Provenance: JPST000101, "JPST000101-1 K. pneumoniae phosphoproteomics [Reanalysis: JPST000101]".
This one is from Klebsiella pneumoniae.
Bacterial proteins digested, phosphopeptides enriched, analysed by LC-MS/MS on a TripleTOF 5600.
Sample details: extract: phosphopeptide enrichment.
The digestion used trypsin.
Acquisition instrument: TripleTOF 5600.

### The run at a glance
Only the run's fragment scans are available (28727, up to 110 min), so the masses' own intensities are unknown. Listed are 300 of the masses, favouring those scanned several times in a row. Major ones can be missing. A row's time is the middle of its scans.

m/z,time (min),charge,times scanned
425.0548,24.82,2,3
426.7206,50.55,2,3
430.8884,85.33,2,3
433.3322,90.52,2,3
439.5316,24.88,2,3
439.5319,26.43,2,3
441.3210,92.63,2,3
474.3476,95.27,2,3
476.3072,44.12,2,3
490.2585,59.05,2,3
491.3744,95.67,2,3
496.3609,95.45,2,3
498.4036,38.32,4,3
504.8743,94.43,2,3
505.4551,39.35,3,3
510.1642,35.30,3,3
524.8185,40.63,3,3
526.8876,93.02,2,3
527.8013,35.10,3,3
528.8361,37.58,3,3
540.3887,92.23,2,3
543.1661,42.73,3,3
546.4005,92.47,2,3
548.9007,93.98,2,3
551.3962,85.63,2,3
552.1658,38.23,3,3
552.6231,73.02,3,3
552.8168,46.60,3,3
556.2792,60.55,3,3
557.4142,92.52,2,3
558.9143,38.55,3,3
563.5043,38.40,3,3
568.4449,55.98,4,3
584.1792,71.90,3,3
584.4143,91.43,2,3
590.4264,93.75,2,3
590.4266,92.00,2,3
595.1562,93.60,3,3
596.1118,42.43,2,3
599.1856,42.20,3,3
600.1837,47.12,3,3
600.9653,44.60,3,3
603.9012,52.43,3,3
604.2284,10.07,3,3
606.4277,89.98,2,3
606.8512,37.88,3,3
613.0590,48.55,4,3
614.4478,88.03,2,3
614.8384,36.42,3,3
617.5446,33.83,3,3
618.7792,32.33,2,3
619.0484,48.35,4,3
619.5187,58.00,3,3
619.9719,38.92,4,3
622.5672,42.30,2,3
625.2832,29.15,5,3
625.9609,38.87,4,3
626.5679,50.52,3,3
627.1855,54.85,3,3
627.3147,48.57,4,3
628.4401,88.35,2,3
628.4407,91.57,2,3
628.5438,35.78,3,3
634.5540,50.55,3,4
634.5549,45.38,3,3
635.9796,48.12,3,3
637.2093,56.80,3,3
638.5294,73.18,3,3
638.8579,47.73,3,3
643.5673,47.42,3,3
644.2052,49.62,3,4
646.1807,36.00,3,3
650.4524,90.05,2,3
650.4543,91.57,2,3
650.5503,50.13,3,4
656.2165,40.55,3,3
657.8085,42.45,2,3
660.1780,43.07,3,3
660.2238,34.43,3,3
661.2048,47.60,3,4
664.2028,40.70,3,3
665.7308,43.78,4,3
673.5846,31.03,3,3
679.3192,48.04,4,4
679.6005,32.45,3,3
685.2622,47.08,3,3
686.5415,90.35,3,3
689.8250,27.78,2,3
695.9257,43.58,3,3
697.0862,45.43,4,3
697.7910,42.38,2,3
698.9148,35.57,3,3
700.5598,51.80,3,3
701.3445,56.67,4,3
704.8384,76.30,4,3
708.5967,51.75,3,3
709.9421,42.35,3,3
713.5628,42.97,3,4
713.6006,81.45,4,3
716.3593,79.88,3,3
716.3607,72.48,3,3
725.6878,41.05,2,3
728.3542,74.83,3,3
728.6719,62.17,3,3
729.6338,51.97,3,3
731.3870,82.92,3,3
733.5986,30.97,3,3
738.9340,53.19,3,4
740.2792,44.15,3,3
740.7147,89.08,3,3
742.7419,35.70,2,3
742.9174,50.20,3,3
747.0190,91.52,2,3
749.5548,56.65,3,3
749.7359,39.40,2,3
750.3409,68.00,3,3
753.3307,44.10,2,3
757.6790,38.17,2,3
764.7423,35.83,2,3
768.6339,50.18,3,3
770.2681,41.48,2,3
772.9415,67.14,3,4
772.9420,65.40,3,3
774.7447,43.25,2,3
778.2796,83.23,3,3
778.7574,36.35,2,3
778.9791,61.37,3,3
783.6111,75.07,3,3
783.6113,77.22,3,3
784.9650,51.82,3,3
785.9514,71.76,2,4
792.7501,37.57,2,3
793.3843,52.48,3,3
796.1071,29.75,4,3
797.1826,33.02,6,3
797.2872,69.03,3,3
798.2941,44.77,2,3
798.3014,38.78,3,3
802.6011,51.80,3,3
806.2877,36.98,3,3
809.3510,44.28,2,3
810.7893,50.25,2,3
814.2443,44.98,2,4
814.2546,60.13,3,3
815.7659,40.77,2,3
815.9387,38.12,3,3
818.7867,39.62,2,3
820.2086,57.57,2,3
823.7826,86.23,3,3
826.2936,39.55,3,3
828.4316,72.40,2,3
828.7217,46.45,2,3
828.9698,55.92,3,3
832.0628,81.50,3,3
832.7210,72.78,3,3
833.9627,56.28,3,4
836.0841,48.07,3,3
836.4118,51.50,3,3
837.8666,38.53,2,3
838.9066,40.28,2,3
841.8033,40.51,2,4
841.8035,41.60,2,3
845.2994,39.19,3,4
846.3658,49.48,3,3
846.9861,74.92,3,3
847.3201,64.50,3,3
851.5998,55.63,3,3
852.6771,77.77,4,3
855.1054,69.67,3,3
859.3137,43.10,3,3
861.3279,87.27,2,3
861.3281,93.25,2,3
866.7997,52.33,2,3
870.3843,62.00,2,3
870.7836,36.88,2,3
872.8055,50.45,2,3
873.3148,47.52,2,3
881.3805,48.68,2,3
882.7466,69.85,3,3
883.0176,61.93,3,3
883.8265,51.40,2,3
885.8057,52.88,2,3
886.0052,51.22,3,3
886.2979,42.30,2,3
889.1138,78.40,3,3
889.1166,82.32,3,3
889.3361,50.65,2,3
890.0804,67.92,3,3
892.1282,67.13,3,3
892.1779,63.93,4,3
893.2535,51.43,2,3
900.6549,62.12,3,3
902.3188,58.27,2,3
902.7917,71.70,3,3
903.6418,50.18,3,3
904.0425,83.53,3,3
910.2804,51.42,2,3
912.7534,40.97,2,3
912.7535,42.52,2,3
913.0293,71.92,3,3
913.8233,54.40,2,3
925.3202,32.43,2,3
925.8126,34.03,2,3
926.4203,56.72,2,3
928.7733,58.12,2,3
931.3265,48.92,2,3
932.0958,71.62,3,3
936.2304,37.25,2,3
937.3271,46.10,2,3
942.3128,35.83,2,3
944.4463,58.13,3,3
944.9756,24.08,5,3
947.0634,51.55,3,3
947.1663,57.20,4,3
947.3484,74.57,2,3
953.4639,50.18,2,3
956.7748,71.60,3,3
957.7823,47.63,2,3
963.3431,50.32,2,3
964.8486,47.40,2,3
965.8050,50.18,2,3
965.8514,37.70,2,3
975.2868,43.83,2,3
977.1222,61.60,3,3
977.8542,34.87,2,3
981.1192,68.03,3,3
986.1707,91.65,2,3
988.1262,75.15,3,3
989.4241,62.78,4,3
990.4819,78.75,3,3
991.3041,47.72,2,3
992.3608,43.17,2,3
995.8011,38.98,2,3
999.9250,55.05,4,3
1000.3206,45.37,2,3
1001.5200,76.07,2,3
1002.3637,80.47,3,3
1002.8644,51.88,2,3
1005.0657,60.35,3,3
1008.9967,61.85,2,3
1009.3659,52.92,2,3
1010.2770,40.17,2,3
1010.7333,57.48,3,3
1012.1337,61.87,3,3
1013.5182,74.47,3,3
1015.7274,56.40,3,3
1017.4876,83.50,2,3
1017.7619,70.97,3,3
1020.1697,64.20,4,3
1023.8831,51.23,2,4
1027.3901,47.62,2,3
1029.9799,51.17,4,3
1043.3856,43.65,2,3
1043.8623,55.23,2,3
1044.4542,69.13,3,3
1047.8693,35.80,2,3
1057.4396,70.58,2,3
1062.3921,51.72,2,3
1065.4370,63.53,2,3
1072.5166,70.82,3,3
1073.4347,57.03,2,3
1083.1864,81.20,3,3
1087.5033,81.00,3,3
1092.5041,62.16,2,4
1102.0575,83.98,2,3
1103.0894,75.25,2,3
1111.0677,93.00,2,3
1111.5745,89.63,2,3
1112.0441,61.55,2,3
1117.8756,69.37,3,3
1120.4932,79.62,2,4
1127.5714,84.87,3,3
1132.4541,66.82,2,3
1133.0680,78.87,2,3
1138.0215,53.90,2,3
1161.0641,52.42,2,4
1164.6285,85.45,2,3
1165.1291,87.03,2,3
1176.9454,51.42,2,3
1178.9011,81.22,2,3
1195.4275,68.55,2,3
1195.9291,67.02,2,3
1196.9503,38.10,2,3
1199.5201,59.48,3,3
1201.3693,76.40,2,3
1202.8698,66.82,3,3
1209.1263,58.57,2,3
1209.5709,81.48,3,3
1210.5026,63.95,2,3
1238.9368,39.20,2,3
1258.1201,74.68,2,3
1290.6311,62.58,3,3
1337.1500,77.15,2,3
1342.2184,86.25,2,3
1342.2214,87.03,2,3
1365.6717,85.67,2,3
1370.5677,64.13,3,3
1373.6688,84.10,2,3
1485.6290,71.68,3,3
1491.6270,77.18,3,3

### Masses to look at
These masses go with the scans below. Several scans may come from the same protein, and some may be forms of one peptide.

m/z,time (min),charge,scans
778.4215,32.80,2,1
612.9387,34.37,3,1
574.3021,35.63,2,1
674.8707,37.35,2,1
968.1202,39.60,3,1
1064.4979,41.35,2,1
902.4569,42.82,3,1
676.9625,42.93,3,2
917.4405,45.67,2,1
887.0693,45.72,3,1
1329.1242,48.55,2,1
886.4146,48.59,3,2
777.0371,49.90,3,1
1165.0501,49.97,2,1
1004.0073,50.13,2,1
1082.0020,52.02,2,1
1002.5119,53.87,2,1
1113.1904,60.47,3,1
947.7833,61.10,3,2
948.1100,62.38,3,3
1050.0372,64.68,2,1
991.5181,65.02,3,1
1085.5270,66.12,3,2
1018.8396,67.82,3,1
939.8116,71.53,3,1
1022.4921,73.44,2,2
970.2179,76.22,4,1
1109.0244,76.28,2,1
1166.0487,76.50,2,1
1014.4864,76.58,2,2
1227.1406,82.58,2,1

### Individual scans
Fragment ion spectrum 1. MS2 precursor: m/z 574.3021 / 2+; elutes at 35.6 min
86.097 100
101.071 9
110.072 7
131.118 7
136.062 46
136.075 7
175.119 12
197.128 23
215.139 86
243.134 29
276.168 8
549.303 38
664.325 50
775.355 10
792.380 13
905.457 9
Fragment matches:
* 175.119 = y1
* 276.168 = y2
* 549.303 = y5
* 664.325 = y6
* 792.380 = y7
* 905.457 = y8
* 243.134 = b2
* 775.355 = y7-NH3
* 215.139 = a2
* 86.097 = immonium L/I
* 101.071 = immonium Q
Top hit: EILQDSSVTR
Match confidence: high, 99%
Source protein: Chaperone protein HtpG (htpG, A6T5N6)

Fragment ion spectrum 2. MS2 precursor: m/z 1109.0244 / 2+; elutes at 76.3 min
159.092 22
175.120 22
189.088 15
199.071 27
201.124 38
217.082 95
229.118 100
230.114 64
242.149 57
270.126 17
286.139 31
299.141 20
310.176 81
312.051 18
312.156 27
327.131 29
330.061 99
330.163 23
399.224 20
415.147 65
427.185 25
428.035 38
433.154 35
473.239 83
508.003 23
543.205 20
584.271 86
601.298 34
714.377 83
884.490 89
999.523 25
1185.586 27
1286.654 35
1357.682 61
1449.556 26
Fragment matches:
* 310.176 = y2
* 473.239 = y3
* 601.298 = y4
* 714.377 = y5
* 884.490 = y7
* 999.523 = y8
* 1185.586 = y9
* 1286.654 = y10
* 1357.682 = y11
* 229.118 = b2
* 330.163 = b3
* 584.271 = y4-NH3
* 312.156 = b3-H2O
* 427.185 = b4-H2O
* 201.124 = a2
* 189.088 = internal-DT-CO
* 199.071 = internal-DT-H2O
* 217.082 = internal-DT
* 230.114 = internal-TQ
* 242.149 = internal-LQ
* 286.139 = internal-DGI
* 299.141 = internal-YY-CO
* 327.131 = internal-YY
* 399.224 = internal-DGIL
* 433.154 = internal-DTDT
* 159.092 = immonium W
Top hit: IDTDTQWATWDGILQYYK
Match confidence: high, 99%
Source protein: Fructose-bisphosphate aldolase (fbaA_1, A0A2V3KFD2)

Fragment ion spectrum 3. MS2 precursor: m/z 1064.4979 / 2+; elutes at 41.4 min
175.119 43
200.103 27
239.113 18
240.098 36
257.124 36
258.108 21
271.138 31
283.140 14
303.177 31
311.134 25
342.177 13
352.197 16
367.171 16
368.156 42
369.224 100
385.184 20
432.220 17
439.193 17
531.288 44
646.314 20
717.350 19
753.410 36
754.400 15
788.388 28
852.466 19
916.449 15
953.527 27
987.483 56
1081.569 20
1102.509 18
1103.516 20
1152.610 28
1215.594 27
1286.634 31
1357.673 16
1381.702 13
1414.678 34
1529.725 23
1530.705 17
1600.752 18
Fragment matches:
* 175.119 = y1
* 303.177 = y2
* 432.220 = y3
* 531.288 = y4
* 646.314 = y5
* 717.350 = y6
* 788.388 = y7
* 916.449 = y8
* 987.483 = y9
* 1102.509 = y10
* 1215.594 = y11
* 1286.634 = y12
* 1357.673 = y13
* 1414.678 = y14
* 1529.725 = y15
* 1600.752 = y16
* 271.138 = b3
* 342.177 = b4
* 200.103 = internal-AQ
* 240.098 = internal-EQ-H2O
* 257.124 = internal-QAG
* 258.108 = internal-EQ
* 1103.516 = y10+i
Top hit: AAQAGEAN[Deamidated]GAALDAQAADVEQR
Match confidence: high, 99%
Source protein: Fumarate reductase flavoprotein subunit (frdA, A0A9Q9QLH4)

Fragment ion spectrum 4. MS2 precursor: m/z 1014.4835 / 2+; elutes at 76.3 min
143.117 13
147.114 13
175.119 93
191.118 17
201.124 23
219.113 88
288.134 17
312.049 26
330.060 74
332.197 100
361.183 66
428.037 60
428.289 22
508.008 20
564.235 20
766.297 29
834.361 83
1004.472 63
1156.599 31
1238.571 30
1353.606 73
Fragment matches:
* 175.119 = y1
* 361.183 = y3
* 834.361 = y8
* 1004.472 = y10
* 1238.571 = y12
* 1353.606 = y13
* 219.113 = b2
* 332.197 = b3
* 191.118 = a2
Top hit: AFIMVLDSFGIGATEDADR
Match confidence: fairly high, 90%
Source protein: Phosphopentomutase (deoB, A6THZ8)

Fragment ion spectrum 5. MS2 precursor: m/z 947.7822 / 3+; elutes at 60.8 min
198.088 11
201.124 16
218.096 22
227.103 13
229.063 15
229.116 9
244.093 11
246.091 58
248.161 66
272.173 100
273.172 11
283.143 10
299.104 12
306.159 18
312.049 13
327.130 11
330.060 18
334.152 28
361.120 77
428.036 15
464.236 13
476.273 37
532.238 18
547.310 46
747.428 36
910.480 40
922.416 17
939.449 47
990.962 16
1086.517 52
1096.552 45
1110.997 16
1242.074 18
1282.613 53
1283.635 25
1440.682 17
Fragment matches:
* 248.161 = y2
* 476.273 = y4
* 547.310 = y5
* 747.428 = y7
* 910.480 = y8
* 1096.552 = y10
* 1282.613 = y12
* 1440.682 = y14
* 939.449 = b10
* 1086.517 = b11
* 922.416 = b10-NH3
* 201.124 = internal-TV
* 227.103 = internal-PE
* 229.116 = internal-DI
* 244.093 = internal-EN
* 306.159 = internal-FW-CO
* 334.152 = internal-FW
Top hit: AAGDKPENGVFWESAGEGEYTVADITK
Match confidence: fairly high, 90%
Source protein: Chaperone protein HtpG (htpG, A6T5N6)

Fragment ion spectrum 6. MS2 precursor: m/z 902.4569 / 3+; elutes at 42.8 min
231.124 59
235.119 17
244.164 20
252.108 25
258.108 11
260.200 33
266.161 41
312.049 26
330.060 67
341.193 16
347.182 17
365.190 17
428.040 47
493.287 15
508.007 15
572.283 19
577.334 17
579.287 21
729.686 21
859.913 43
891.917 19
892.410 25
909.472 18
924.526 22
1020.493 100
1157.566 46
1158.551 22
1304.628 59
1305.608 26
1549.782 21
Fragment matches:
* 260.200 = y2
* 1020.493 = y11
* 1157.566 = y12
* 579.287 = y12²⁺
* 1304.628 = y13
* 266.161 = b2
* 493.287 = b4
* 252.108 = internal-HGG
Top hit: KHNLPHNSLNFVFHGGSGSSAQEIK
Match confidence: fairly high, 90%
Source protein: Fructose-bisphosphate aldolase (fbaA_1, A0A2V3KFD2)

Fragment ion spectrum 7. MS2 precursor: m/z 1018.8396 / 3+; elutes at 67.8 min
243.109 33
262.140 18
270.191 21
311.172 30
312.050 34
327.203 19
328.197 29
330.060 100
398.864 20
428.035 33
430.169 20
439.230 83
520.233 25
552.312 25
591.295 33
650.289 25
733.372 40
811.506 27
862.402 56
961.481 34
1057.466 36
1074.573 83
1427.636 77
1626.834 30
Fragment matches:
* 262.140 = y2
* 591.295 = y5
* 733.372 = y7
* 862.402 = y8
* 961.481 = y9
* 1074.573 = y10
* 270.191 = b2
* 1057.466 = b8
* 650.289 = b11²⁺
* 1427.636 = b12
* 520.233 = b8-H2O²⁺
* 243.109 = internal-NQ
* 311.172 = internal-PVN
* 439.230 = internal-QPVN
* 552.312 = internal-PVNQI
Top hit: RLVTY[Phospho]QTDANGQPVNQILVEAATDIDK selected as M+2
Match confidence: medium, 80%
Source protein: Succinate--CoA ligase [ADP-forming] subunit beta (sucC, A6T6F6), if the peptide is right

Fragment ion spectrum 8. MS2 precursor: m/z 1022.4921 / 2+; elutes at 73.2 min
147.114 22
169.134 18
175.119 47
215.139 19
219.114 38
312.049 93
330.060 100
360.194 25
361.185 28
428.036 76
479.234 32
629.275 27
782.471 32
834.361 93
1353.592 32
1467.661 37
Compared with scan 4, the neutral mass is about 16.02 Da heavier. The peaks in common include scan 4's b2, y1, y3, y8 and y13.
Fragment matches:
* 175.119 = y1
* 361.185 = y3
* 834.361 = y8
* 1353.592 = y13
* 219.114 = b2
* 479.234 = b4
* 360.194 = internal-IM[Oxidation]V
Top hit: AFIM[Oxidation]VLDSFGIGATEDADR
Match confidence: fairly high, 90%
Source protein: Phosphopentomutase (deoB, A6THZ8)

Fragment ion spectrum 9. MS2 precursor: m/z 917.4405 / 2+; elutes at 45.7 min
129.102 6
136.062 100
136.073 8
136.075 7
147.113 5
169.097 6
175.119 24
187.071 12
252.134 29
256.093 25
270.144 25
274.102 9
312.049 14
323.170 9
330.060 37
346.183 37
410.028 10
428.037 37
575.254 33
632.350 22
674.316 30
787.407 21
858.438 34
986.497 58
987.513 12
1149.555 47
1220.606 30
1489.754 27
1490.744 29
Fragment matches:
* 175.119 = y1
* 346.183 = y3
* 575.254 = y6
* 674.316 = y7
* 787.407 = y8
* 858.438 = y9
* 986.497 = y11
* 1149.555 = y12
* 1220.606 = y13
* 1489.754 = y16
* 187.071 = b2
* 274.102 = b3
* 256.093 = b3-H2O
* 169.097 = internal-AP
* 252.134 = internal-PAT-H2O
* 270.144 = internal-PAT
* 136.075 = immonium Y
Top hit: GESAPATAYGAAIVGGDNGR
Match confidence: high, 99%
Source protein: Outer membrane protein assembly factor BamB (bamB, A0AB73W887)

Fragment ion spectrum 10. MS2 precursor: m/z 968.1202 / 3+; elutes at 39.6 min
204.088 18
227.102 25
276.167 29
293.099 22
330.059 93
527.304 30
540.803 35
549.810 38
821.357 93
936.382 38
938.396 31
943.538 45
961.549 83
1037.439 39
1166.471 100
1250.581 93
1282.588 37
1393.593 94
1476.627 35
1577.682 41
Fragment matches:
* 276.167 = y2
* 821.357 = y6
* 936.382 = y7
* 1037.439 = y8
* 1166.471 = y9
* 1393.593 = y12
* 227.102 = b2
* 961.549 = b9
* 549.810 = b10²⁺
* 1577.682 = y14-CH4SO
* 943.538 = b9-H2O
* 540.803 = b10-H2O²⁺
Top hit: EPIPVRPTAHYTM[Oxidation]GGIETDQQC[Carbamidomethyl]ETR
Match confidence: fairly high, 90%
Source protein: Fumarate reductase flavoprotein subunit (frdA, A0A9Q9QLH4)

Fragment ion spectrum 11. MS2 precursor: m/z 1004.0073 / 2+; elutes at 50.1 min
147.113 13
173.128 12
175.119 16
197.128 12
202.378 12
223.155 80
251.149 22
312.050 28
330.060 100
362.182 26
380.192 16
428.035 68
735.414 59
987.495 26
Fragment matches:
* 175.119 = y1
* 735.414 = y6
* 987.495 = y8
* 251.149 = b2
* 380.192 = b3
* 362.182 = b3-H2O
* 223.155 = a2
Top hit: HIEINGENLHDYLGVQR
Match confidence: fairly high, 90%
Source protein: Lon protease (lon, A0A378F9M6)

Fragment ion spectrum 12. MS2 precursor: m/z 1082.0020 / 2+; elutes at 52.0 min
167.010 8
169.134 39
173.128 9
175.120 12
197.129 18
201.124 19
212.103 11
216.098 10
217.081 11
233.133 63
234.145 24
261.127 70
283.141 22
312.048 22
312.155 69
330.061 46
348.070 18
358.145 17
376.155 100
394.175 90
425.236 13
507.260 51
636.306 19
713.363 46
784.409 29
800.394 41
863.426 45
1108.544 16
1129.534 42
Fragment matches:
* 234.145 = y2
* 394.175 = y3
* 507.260 = y4
* 636.306 = y5
* 863.426 = y7
* 1129.534 = y9
* 261.127 = b2
* 376.155 = b3
* 197.129 = b2-CH4SO
* 312.155 = b3-CH4SO
* 358.145 = b3-H2O
* 425.236 = b4-CH4SO
* 233.133 = a2
* 173.128 = internal-LS-CO
* 201.124 = internal-LS
* 217.081 = internal-SE
Top hit: M[Oxidation]IDLSEESLHENIEIC[Carbamidomethyl]SK
Match confidence: fairly high, 90%
Source protein: Fructose-bisphosphate aldolase (fbaA_1, A0A2V3KFD2)

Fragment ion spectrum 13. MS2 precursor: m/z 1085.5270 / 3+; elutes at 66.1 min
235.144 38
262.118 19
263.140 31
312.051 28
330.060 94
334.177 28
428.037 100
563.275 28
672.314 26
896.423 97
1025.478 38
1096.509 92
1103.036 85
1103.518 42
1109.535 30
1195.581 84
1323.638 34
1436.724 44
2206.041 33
Fragment matches:
* 896.423 = y7
* 1025.478 = y8
* 1096.509 = y9
* 1195.581 = y10
* 1323.638 = y11
* 1436.724 = y12
* 263.140 = b2
* 334.177 = b3
* 235.144 = a2
* 262.118 = internal-FN
Top hit: VYAAGEVFNVPGNSEFHLQVAEPTSYLC[Carbamidomethyl]R
Match confidence: fairly high, 90%
Source protein: Pyrimidine/purine nucleoside phosphorylase (ppnP, A6T5B6)

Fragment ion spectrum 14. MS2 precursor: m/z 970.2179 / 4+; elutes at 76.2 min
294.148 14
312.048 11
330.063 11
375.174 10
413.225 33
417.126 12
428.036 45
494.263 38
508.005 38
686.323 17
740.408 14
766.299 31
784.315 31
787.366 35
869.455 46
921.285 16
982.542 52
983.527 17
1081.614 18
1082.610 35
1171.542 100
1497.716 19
Fragment matches:
* 413.225 = y3
* 686.323 = y6
* 787.366 = y7
* 1171.542 = y10
* 740.408 = b6
* 869.455 = b7
* 982.542 = b8
* 1081.614 = b9
* 1497.716 = b13
* 417.126 = internal-GEDD
* 1082.610 = b9+i
Top hit: RLPELMELVGEDDILILTADHGC[Carbamidomethyl]DPTWTGTDHTR selected as M+1
Match confidence: fairly high, 90%
Source protein: Phosphopentomutase (deoB, A6THZ8)

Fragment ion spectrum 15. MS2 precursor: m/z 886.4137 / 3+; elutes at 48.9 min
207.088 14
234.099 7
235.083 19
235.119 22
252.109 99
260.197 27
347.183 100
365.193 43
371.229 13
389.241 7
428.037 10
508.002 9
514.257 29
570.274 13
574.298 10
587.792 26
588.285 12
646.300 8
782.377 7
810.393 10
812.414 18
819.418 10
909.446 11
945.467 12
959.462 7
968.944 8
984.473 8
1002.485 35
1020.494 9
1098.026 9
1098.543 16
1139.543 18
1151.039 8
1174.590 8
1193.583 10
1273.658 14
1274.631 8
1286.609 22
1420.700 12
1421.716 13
Fragment matches:
* 260.197 = y2
* 389.241 = y3
* 819.418 = y8
* 252.109 = b2
* 365.193 = b3
* 514.257 = b9²⁺
* 1174.590 = b10
* 587.792 = b10²⁺
* 1273.658 = b11
* 1420.700 = b12
* 371.229 = y3-H2O
* 945.467 = y10-H3PO4
* 1002.485 = y11-H3PO4
* 1139.543 = y12-H3PO4
* 570.274 = y12-H3PO4²⁺
* 1286.609 = y13-H3PO4
* 1098.026 = y21-H3PO4²⁺
* 234.099 = b2-H2O
* 235.083 = b2-NH3
* 347.183 = b3-H2O
* 782.377 = b7-H2O
* 235.119 = internal-PH
Top hit: HNLPHNSLNFVFHGGS[Phospho]GSSAQEIK
Match confidence: medium, 75%
Alternatives: HNLPHNSLNFVFHGGSGS[Phospho]SAQEIK - very low, 5%; HNLPHNSLNFVFHGGSGSS[Phospho]AQEIK - very low, 5%
Localization is not certain.
Source protein: Fructose-bisphosphate aldolase (fbaA_1, A0A2V3KFD2)

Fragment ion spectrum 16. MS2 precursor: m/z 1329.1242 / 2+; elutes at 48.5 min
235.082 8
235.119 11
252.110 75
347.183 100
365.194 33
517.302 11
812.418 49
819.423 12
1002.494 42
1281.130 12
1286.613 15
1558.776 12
Fragment matches:
* 517.302 = y4
* 819.423 = y8
* 252.110 = b2
* 365.194 = b3
* 1002.494 = y11-H3PO4
* 1286.613 = y13-H3PO4
* 235.082 = b2-NH3
* 347.183 = b3-H2O
* 235.119 = internal-PH
Top hit: HNLPHNSLNFVFHGGS[Phospho]GSSAQEIK
Match confidence: medium, 75%
Alternatives: HNLPHNSLNFVFHGGSGS[Phospho]SAQEIK - very low, 5%; HNLPHNSLNFVFHGGSGSS[Phospho]AQEIK - very low, 5%
Localization is not certain.
Source protein: Fructose-bisphosphate aldolase (fbaA_1, A0A2V3KFD2)

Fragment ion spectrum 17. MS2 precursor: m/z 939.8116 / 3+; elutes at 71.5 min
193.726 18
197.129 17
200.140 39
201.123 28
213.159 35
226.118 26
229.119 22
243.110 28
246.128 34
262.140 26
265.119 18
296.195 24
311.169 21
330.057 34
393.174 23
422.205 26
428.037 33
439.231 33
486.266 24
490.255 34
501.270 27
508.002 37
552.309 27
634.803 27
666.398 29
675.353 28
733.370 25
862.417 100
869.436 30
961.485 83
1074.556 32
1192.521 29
Fragment matches:
* 262.140 = y2
* 490.255 = y4
* 733.370 = y7
* 862.417 = y8
* 961.485 = y9
* 1074.556 = y10
* 213.159 = b2
* 296.195 = b3-H2O
* 311.169 = internal-PVN
* 439.231 = internal-QPVN
Top hit: LVTYQTDAN[Deamidated]GQPVNQILVEAATDIDK
Match confidence: low, 60%
Alternatives: LVTYQTDANGQPVN[Deamidated]QILVEAATDIDK - very low, 15%; LVTYQTDANGQPVNQILVEAATDIDK selected as M+1 - very low, 5%
A deamidated peptide is hard to tell from a heavier isotope of the unmodified one.
Source protein: Succinate--CoA ligase [ADP-forming] subunit beta (sucC, A6T6F6), if the peptide is right

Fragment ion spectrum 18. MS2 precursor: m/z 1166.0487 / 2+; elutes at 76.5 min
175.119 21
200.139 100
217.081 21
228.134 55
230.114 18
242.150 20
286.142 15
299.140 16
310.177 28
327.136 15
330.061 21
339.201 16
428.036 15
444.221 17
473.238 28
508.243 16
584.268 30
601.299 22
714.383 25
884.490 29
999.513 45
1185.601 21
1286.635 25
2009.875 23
Compared with scan 2, this peptide measures about 114.05 Da heavier. Shared peaks include scan 2's y2, y3, y4, y5, y7, y8, y9 and y10.
Fragment matches:
* 310.177 = y2
* 473.238 = y3
* 601.299 = y4
* 714.383 = y5
* 884.490 = y7
* 999.513 = y8
* 1185.601 = y9
* 1286.635 = y10
* 228.134 = b2
* 584.268 = y4-NH3
* 200.139 = a2
* 217.081 = internal-DT
* 230.114 = internal-TQ
* 242.150 = internal-LQ
* 286.142 = internal-DGI
* 299.140 = internal-YY-CO
* 327.136 = internal-YY
Top hit: NIDTDTQWATWDGILQYYK
Match confidence: high, 99%
Source protein: Fructose-bisphosphate aldolase (fbaA_1, A0A2V3KFD2)

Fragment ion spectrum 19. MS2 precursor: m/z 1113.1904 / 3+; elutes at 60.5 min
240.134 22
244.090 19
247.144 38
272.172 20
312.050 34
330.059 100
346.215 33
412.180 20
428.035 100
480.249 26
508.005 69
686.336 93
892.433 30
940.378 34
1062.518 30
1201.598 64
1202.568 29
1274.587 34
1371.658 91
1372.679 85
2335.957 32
Fragment matches:
* 892.433 = y8
* 1062.518 = y10
* 1274.587 = y12
* 1371.658 = y13
* 686.336 = y13²⁺
* 247.144 = b2
* 346.215 = b3
* 412.180 = internal-PNAE
Top hit: VFVINPGTPNAEC[Carbamidomethyl]GVSYC[Carbamidomethyl]PPDAVEDTDTALK selected as M+1
Match confidence: low, 55%
Source protein: Fe/S biogenesis protein NfuA (nfuA, Q9EXI9), if the peptide is right

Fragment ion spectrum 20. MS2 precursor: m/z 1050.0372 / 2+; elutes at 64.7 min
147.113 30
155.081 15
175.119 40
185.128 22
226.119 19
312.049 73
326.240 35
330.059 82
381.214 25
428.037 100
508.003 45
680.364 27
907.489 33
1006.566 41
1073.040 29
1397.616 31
Fragment matches:
* 147.113 = y1
* 381.214 = y3
* 680.364 = y6
* 907.489 = y8
* 1006.566 = y9
* 185.128 = b2
Top hit: IAYSGDSQSAIVLNALDYAK
Match confidence: fairly high, 90%
Source protein: Uncharacterized protein (B6I68_02390, A0A9Q6A3K2)

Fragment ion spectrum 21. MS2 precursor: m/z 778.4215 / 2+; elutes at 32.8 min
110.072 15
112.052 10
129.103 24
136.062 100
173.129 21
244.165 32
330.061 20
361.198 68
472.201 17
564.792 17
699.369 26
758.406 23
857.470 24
Fragment matches:
* 244.165 = y2
* 699.369 = y7
* 758.406 = b6
* 857.470 = b7
* 129.103 = y1-H2O
* 110.072 = immonium H
Top hit: RDIHVHVPEGATPK
Match confidence: low, 60%
Source protein: Lon protease (lon, A0A378F9M6), if the peptide is right

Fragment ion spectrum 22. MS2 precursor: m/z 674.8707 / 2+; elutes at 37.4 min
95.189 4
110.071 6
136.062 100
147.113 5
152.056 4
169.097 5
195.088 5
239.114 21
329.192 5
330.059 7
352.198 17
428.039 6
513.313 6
Fragment matches:
* 329.192 = y3
* 513.313 = y5
* 239.114 = b2
* 352.198 = b3
* 110.071 = immonium H
Top hit: THLVAQADALPGR
Match confidence: fairly high, 90%
Source protein: Peptide methionine sulfoxide reductase MsrA (msrA, W9BQF2)

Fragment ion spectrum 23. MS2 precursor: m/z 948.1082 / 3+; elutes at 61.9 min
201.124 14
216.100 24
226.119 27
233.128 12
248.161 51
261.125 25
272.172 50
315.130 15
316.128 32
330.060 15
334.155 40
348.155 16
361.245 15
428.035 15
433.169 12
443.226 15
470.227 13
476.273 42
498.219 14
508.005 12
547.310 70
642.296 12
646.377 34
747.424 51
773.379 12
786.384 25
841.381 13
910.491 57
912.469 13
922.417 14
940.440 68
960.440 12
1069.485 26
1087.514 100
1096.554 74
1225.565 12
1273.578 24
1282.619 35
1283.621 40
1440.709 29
Against scan 5, this peptide measures about 0.98 Da heavier. Recurring here: scan 5's y2, y4, y5, y7, y8, y10 and y12. Shifted by that mass: scan 5's b10 to 940.440, b11 to 1087.514.
Fragment matches:
* 248.161 = y2
* 361.245 = y3
* 476.273 = y4
* 547.310 = y5
* 646.377 = y6
* 747.424 = y7
* 910.491 = y8
* 1096.554 = y10
* 1282.619 = y12
* 315.130 = b4
* 443.226 = b5
* 940.440 = b10
* 1087.514 = b11
* 1273.578 = b12
* 201.124 = internal-TV
* 216.100 = internal-SAG
* 316.128 = internal-WE
* 334.155 = internal-FW
* 470.227 = internal-DKPE
* 498.219 = internal-PEN[Deamidated]GV
* 1283.621 = y12+i
Top hit: AAGDKPEN[Deamidated]GVFWESAGEGEYTVADITK
Match confidence: fairly high, 90%
Source protein: Chaperone protein HtpG (htpG, A6T5N6)

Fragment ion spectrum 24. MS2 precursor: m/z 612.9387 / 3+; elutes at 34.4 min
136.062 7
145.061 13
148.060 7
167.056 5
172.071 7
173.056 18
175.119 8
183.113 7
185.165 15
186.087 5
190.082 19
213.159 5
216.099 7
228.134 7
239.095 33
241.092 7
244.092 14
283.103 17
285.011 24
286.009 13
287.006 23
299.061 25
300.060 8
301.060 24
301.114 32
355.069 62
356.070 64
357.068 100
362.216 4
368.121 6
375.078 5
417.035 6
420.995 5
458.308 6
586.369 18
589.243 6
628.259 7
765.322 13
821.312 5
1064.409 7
Fragment matches: nothing assigned
Top hit: none found

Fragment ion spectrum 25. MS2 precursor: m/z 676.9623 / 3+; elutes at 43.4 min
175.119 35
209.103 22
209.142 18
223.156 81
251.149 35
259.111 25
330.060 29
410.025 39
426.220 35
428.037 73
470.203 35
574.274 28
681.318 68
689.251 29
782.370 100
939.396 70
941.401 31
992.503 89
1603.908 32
Fragment matches:
* 175.119 = y1
* 426.220 = y3
* 251.149 = b2
* 574.274 = b5
* 939.396 = b8
* 470.203 = b8²⁺
* 681.318 = y5-H3PO4
* 782.370 = y6-H3PO4
* 992.503 = y8-H3PO4
* 223.156 = a2
* 209.103 = internal-AH
Top hit: HIAHDYSDPLTWS[Phospho]HNR
Match confidence: fairly high, 85%
Source protein: Chaperone protein HtpG (htpG, A6T5N6)

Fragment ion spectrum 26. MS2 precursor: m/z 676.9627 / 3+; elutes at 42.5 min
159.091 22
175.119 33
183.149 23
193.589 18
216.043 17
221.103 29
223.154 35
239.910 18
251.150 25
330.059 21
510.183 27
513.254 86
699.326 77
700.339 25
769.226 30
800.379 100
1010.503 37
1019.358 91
Fragment matches:
* 175.119 = y1
* 513.254 = y4
* 699.326 = y5
* 800.379 = y6
* 1010.503 = y8
* 251.150 = b2
* 1019.358 = b8
* 510.183 = b8²⁺
* 223.154 = a2
* 159.091 = immonium W
* 216.043 = immonium Y(ph)
Top hit: HIAHDY[Phospho]SDPLTWSHNR
Match confidence: fairly high, 85%
Alternatives: HIAHDYS[Phospho]DPLTWSHNR - very low, 5%
Localization is not certain.
Source protein: Chaperone protein HtpG (htpG, A6T5N6)

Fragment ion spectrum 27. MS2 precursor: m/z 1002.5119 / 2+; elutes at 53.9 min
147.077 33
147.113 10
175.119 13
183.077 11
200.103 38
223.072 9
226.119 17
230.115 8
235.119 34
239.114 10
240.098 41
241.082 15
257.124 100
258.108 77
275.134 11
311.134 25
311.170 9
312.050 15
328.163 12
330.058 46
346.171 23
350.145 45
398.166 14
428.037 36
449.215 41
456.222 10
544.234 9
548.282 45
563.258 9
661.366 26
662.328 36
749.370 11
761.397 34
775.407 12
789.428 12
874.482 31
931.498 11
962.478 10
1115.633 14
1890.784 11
Fragment matches:
* 147.077 = y1
* 275.134 = y2
* 346.171 = y3
* 311.170 = b4
* 563.258 = b6
* 662.328 = b7
* 761.397 = b8
* 874.482 = b9
* 931.498 = b10
* 1115.633 = b12
* 257.124 = y2-H2O
* 258.108 = y2-NH3
* 328.163 = y3-H2O
* 456.222 = y4-H2O
* 350.145 = internal-PHD
* 449.215 = internal-VPHD
* 548.282 = internal-PHDVV
* 661.366 = internal-PHDVVL
Top hit: GGVPHDVVLGAIADTQQAQQ
Match confidence: high, 99%
Source protein: 3-dehydroquinate synthase (aroB, A6TF13)

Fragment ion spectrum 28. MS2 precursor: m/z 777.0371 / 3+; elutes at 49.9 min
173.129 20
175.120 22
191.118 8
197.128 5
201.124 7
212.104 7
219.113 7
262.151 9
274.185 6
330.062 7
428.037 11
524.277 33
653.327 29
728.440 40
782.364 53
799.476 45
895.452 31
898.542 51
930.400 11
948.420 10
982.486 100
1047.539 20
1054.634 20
Fragment matches:
* 175.120 = y1
* 262.151 = y2
* 524.277 = y4
* 653.327 = y5
* 782.364 = y6
* 895.452 = y7
* 982.486 = y8
* 219.113 = b2
* 930.400 = b9-H2O
* 191.118 = a2
* 173.129 = internal-TV-CO
* 201.124 = internal-TV
Top hit: FATTHTDSSAQTVSLEEYVSR
Match confidence: fairly high, 90%
Source protein: Chaperone protein HtpG (htpG, A6T5N6)
Likely interfering peptide: AAVEEGVVAGGGVALVR, 2+, precursor 777.44. Ions: y2 274.185, y8 728.440, y9 799.476, y10 898.542, y12 1054.634

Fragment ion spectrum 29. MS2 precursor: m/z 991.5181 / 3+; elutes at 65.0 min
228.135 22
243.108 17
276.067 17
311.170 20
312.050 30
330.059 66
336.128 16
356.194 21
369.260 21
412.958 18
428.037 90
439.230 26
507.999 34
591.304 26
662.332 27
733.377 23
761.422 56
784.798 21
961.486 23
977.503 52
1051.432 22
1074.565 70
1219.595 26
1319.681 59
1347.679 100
Fragment matches:
* 591.304 = y5
* 662.332 = y6
* 733.377 = y7
* 961.486 = y9
* 1074.565 = y10
* 369.260 = b3
* 761.422 = b6
* 977.503 = b8
* 1219.595 = b11
* 1347.679 = b12
* 243.108 = internal-NQ
* 311.170 = internal-PVN
* 356.194 = internal-NQI
* 439.230 = internal-QPVN
Top hit: RLVTYQTDANGQPVNQILVEAATDIDK
Match confidence: fairly high, 90%
Source protein: Succinate--CoA ligase [ADP-forming] subunit beta (sucC, A6T6F6)

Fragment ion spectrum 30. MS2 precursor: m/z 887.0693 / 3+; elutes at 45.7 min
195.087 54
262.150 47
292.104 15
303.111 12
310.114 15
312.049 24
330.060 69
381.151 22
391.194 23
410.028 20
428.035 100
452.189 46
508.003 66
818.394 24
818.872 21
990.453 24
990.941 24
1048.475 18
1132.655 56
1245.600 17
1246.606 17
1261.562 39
Fragment matches:
* 262.150 = y2
* 391.194 = y3
* 990.453 = y18²⁺
* 1261.562 = y24²⁺
* 195.087 = b2
* 310.114 = b3
* 381.151 = b4
* 452.189 = b5
* 292.104 = b3-H2O
Top hit: HGDAALDAASDSVRPLTVC[Carbamidomethyl]GC[Carbamidomethyl]DESR
Match confidence: fairly high, 90%
Source protein: Phosphohistidine phosphatase SixA (sixA, A0A927HTM8)

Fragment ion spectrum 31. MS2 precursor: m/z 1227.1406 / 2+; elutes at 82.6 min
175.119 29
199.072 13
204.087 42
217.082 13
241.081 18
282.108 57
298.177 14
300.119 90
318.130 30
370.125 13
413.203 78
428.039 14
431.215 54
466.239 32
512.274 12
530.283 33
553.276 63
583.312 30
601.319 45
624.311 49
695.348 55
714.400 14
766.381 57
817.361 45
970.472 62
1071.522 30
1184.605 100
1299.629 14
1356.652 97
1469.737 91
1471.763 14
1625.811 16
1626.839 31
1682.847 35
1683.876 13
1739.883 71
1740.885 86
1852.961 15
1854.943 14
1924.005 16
Fragment matches:
* 175.119 = y1
* 466.239 = y3
* 553.276 = y4
* 624.311 = y5
* 695.348 = y6
* 766.381 = y7
* 970.472 = y9
* 1071.522 = y10
* 1184.605 = y11
* 1299.629 = y12
* 1356.652 = y13
* 1469.737 = y14
* 1625.811 = y16
* 1682.847 = y17
* 1739.883 = y18
* 1852.961 = y19
* 1924.005 = y20
* 217.082 = b2
* 318.130 = b3
* 431.215 = b4
* 530.283 = b5
* 601.319 = b6
* 714.400 = b7
* 199.072 = b2-H2O
* 300.119 = b3-H2O
* 413.203 = b4-H2O
* 512.274 = b5-H2O
* 583.312 = b6-H2O
* 1740.885 = y18+i
Top hit: DTTLVALGGGVIGDLTGFAAASYQR
Match confidence: high, 99%
Source protein: 3-dehydroquinate synthase (aroB, A6TF13)

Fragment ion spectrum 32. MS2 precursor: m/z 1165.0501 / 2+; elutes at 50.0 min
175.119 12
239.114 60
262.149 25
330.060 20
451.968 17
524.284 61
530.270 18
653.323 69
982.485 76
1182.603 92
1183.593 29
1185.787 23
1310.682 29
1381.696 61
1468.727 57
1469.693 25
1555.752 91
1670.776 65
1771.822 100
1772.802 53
Same neutral mass as scan 28, at another charge and at about the same time. Recurring here: scan 28's y1, y2, y4, y5 and y8.
Fragment matches:
* 175.119 = y1
* 262.149 = y2
* 524.284 = y4
* 653.323 = y5
* 982.485 = y8
* 1182.603 = y10
* 1310.682 = y11
* 1381.696 = y12
* 1468.727 = y13
* 1555.752 = y14
* 1670.776 = y15
* 1771.822 = y16
* 239.114 = internal-TH
Top hit: FATTHTDSSAQTVSLEEYVSR
Match confidence: high, 99%
Source protein: Chaperone protein HtpG (htpG, A6T5N6)

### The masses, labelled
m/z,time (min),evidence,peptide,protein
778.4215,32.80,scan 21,RDIHVHVPEGATPK (uncertain),"lon, if the peptide is right"
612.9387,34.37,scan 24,unknown,-
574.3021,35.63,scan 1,EILQDSSVTR,htpG
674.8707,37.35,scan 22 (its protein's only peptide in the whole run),THLVAQADALPGR,msrA (rests on one peptide)
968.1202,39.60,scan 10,EPIPVRPTAHYTM[Oxidation]GGIETDQQC[Carbamidomethyl]ETR,frdA
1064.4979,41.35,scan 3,AAQAGEAN[Deamidated]GAALDAQAADVEQR,frdA
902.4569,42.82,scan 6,KHNLPHNSLNFVFHGGSGSSAQEIK,Fructose-bisphosphate aldolase (A0A2V3KFD2)
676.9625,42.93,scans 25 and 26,HIAHDYSDPLTWS[Phospho]HNR,htpG
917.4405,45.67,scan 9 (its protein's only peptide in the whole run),GESAPATAYGAAIVGGDNGR,bamB (rests on one peptide)
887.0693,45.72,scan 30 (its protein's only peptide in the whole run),HGDAALDAASDSVRPLTVC[Carbamidomethyl]GC[Carbamidomethyl]DESR,sixA (rests on one peptide)
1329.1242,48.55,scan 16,HNLPHNSLNFVFHGGS[Phospho]GSSAQEIK (site uncertain),Fructose-bisphosphate aldolase (A0A2V3KFD2)
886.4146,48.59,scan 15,HNLPHNSLNFVFHGGS[Phospho]GSSAQEIK (site uncertain),Fructose-bisphosphate aldolase (A0A2V3KFD2)
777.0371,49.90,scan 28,FATTHTDSSAQTVSLEEYVSR,htpG
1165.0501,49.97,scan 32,FATTHTDSSAQTVSLEEYVSR,htpG
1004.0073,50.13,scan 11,HIEINGENLHDYLGVQR,lon
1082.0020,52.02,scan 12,M[Oxidation]IDLSEESLHENIEIC[Carbamidomethyl]SK,Fructose-bisphosphate aldolase (A0A2V3KFD2)
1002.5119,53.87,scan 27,GGVPHDVVLGAIADTQQAQQ,aroB
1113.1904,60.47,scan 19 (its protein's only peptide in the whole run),VFVINPGTPNAEC[Carbamidomethyl]GVSYC[Carbamidomethyl]PPDAVEDTDTALK selected as M+1 (uncertain),"nfuA, if the peptide is right (rests on one peptide)"
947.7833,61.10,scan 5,AAGDKPENGVFWESAGEGEYTVADITK,htpG
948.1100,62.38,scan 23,AAGDKPEN[Deamidated]GVFWESAGEGEYTVADITK,htpG
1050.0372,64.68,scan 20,IAYSGDSQSAIVLNALDYAK,Uncharacterized protein (A0A9Q6A3K2)
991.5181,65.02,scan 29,RLVTYQTDANGQPVNQILVEAATDIDK,sucC
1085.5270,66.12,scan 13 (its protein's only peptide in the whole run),VYAAGEVFNVPGNSEFHLQVAEPTSYLC[Carbamidomethyl]R,ppnP (rests on one peptide)
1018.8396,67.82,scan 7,RLVTY[Phospho]QTDANGQPVNQILVEAATDIDK selected as M+2 (uncertain),"sucC, if the peptide is right"
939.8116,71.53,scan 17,LVTYQTDAN[Deamidated]GQPVNQILVEAATDIDK (uncertain),"sucC, if the peptide is right"
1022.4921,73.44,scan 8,AFIM[Oxidation]VLDSFGIGATEDADR,deoB
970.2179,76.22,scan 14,RLPELMELVGEDDILILTADHGC[Carbamidomethyl]DPTWTGTDHTR selected as M+1,deoB
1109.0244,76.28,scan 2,IDTDTQWATWDGILQYYK,Fructose-bisphosphate aldolase (A0A2V3KFD2)
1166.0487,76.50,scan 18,NIDTDTQWATWDGILQYYK,Fructose-bisphosphate aldolase (A0A2V3KFD2)
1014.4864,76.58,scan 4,AFIMVLDSFGIGATEDADR,deoB
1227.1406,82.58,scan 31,DTTLVALGGGVIGDLTGFAAASYQR,aroB

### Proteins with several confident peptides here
- Scans 1, 5, 23, 25, 26, 28 and 32: 4 peptides of Chaperone protein HtpG (htpG, A6T5N6). These scans cover residues 143-169, 252-267, 337-346 and 402-422 of its 624 residues.
- Scans 2, 6, 12, 15, 16 and 18: 5 peptides of Fructose-bisphosphate aldolase (fbaA_1, A0A2V3KFD2). These scans cover residues 143-160, 252-276 and 287-305 of its 359 residues.
- Scans 3 and 10: 2 peptides of Fumarate reductase flavoprotein subunit (frdA, A0A9Q9QLH4). These scans cover residues 347-371 and 415-436 of its 596 residues.
- Scans 4, 8 and 14: 2 peptides of Phosphopentomutase (deoB, A6THZ8). These scans cover residues 8-26 and 332-365 of its 411 residues.
- Scans 27 and 31: 2 peptides of 3-dehydroquinate synthase (aroB, A6TF13). These scans cover residues 96-120 and 345-364 of its 364 residues.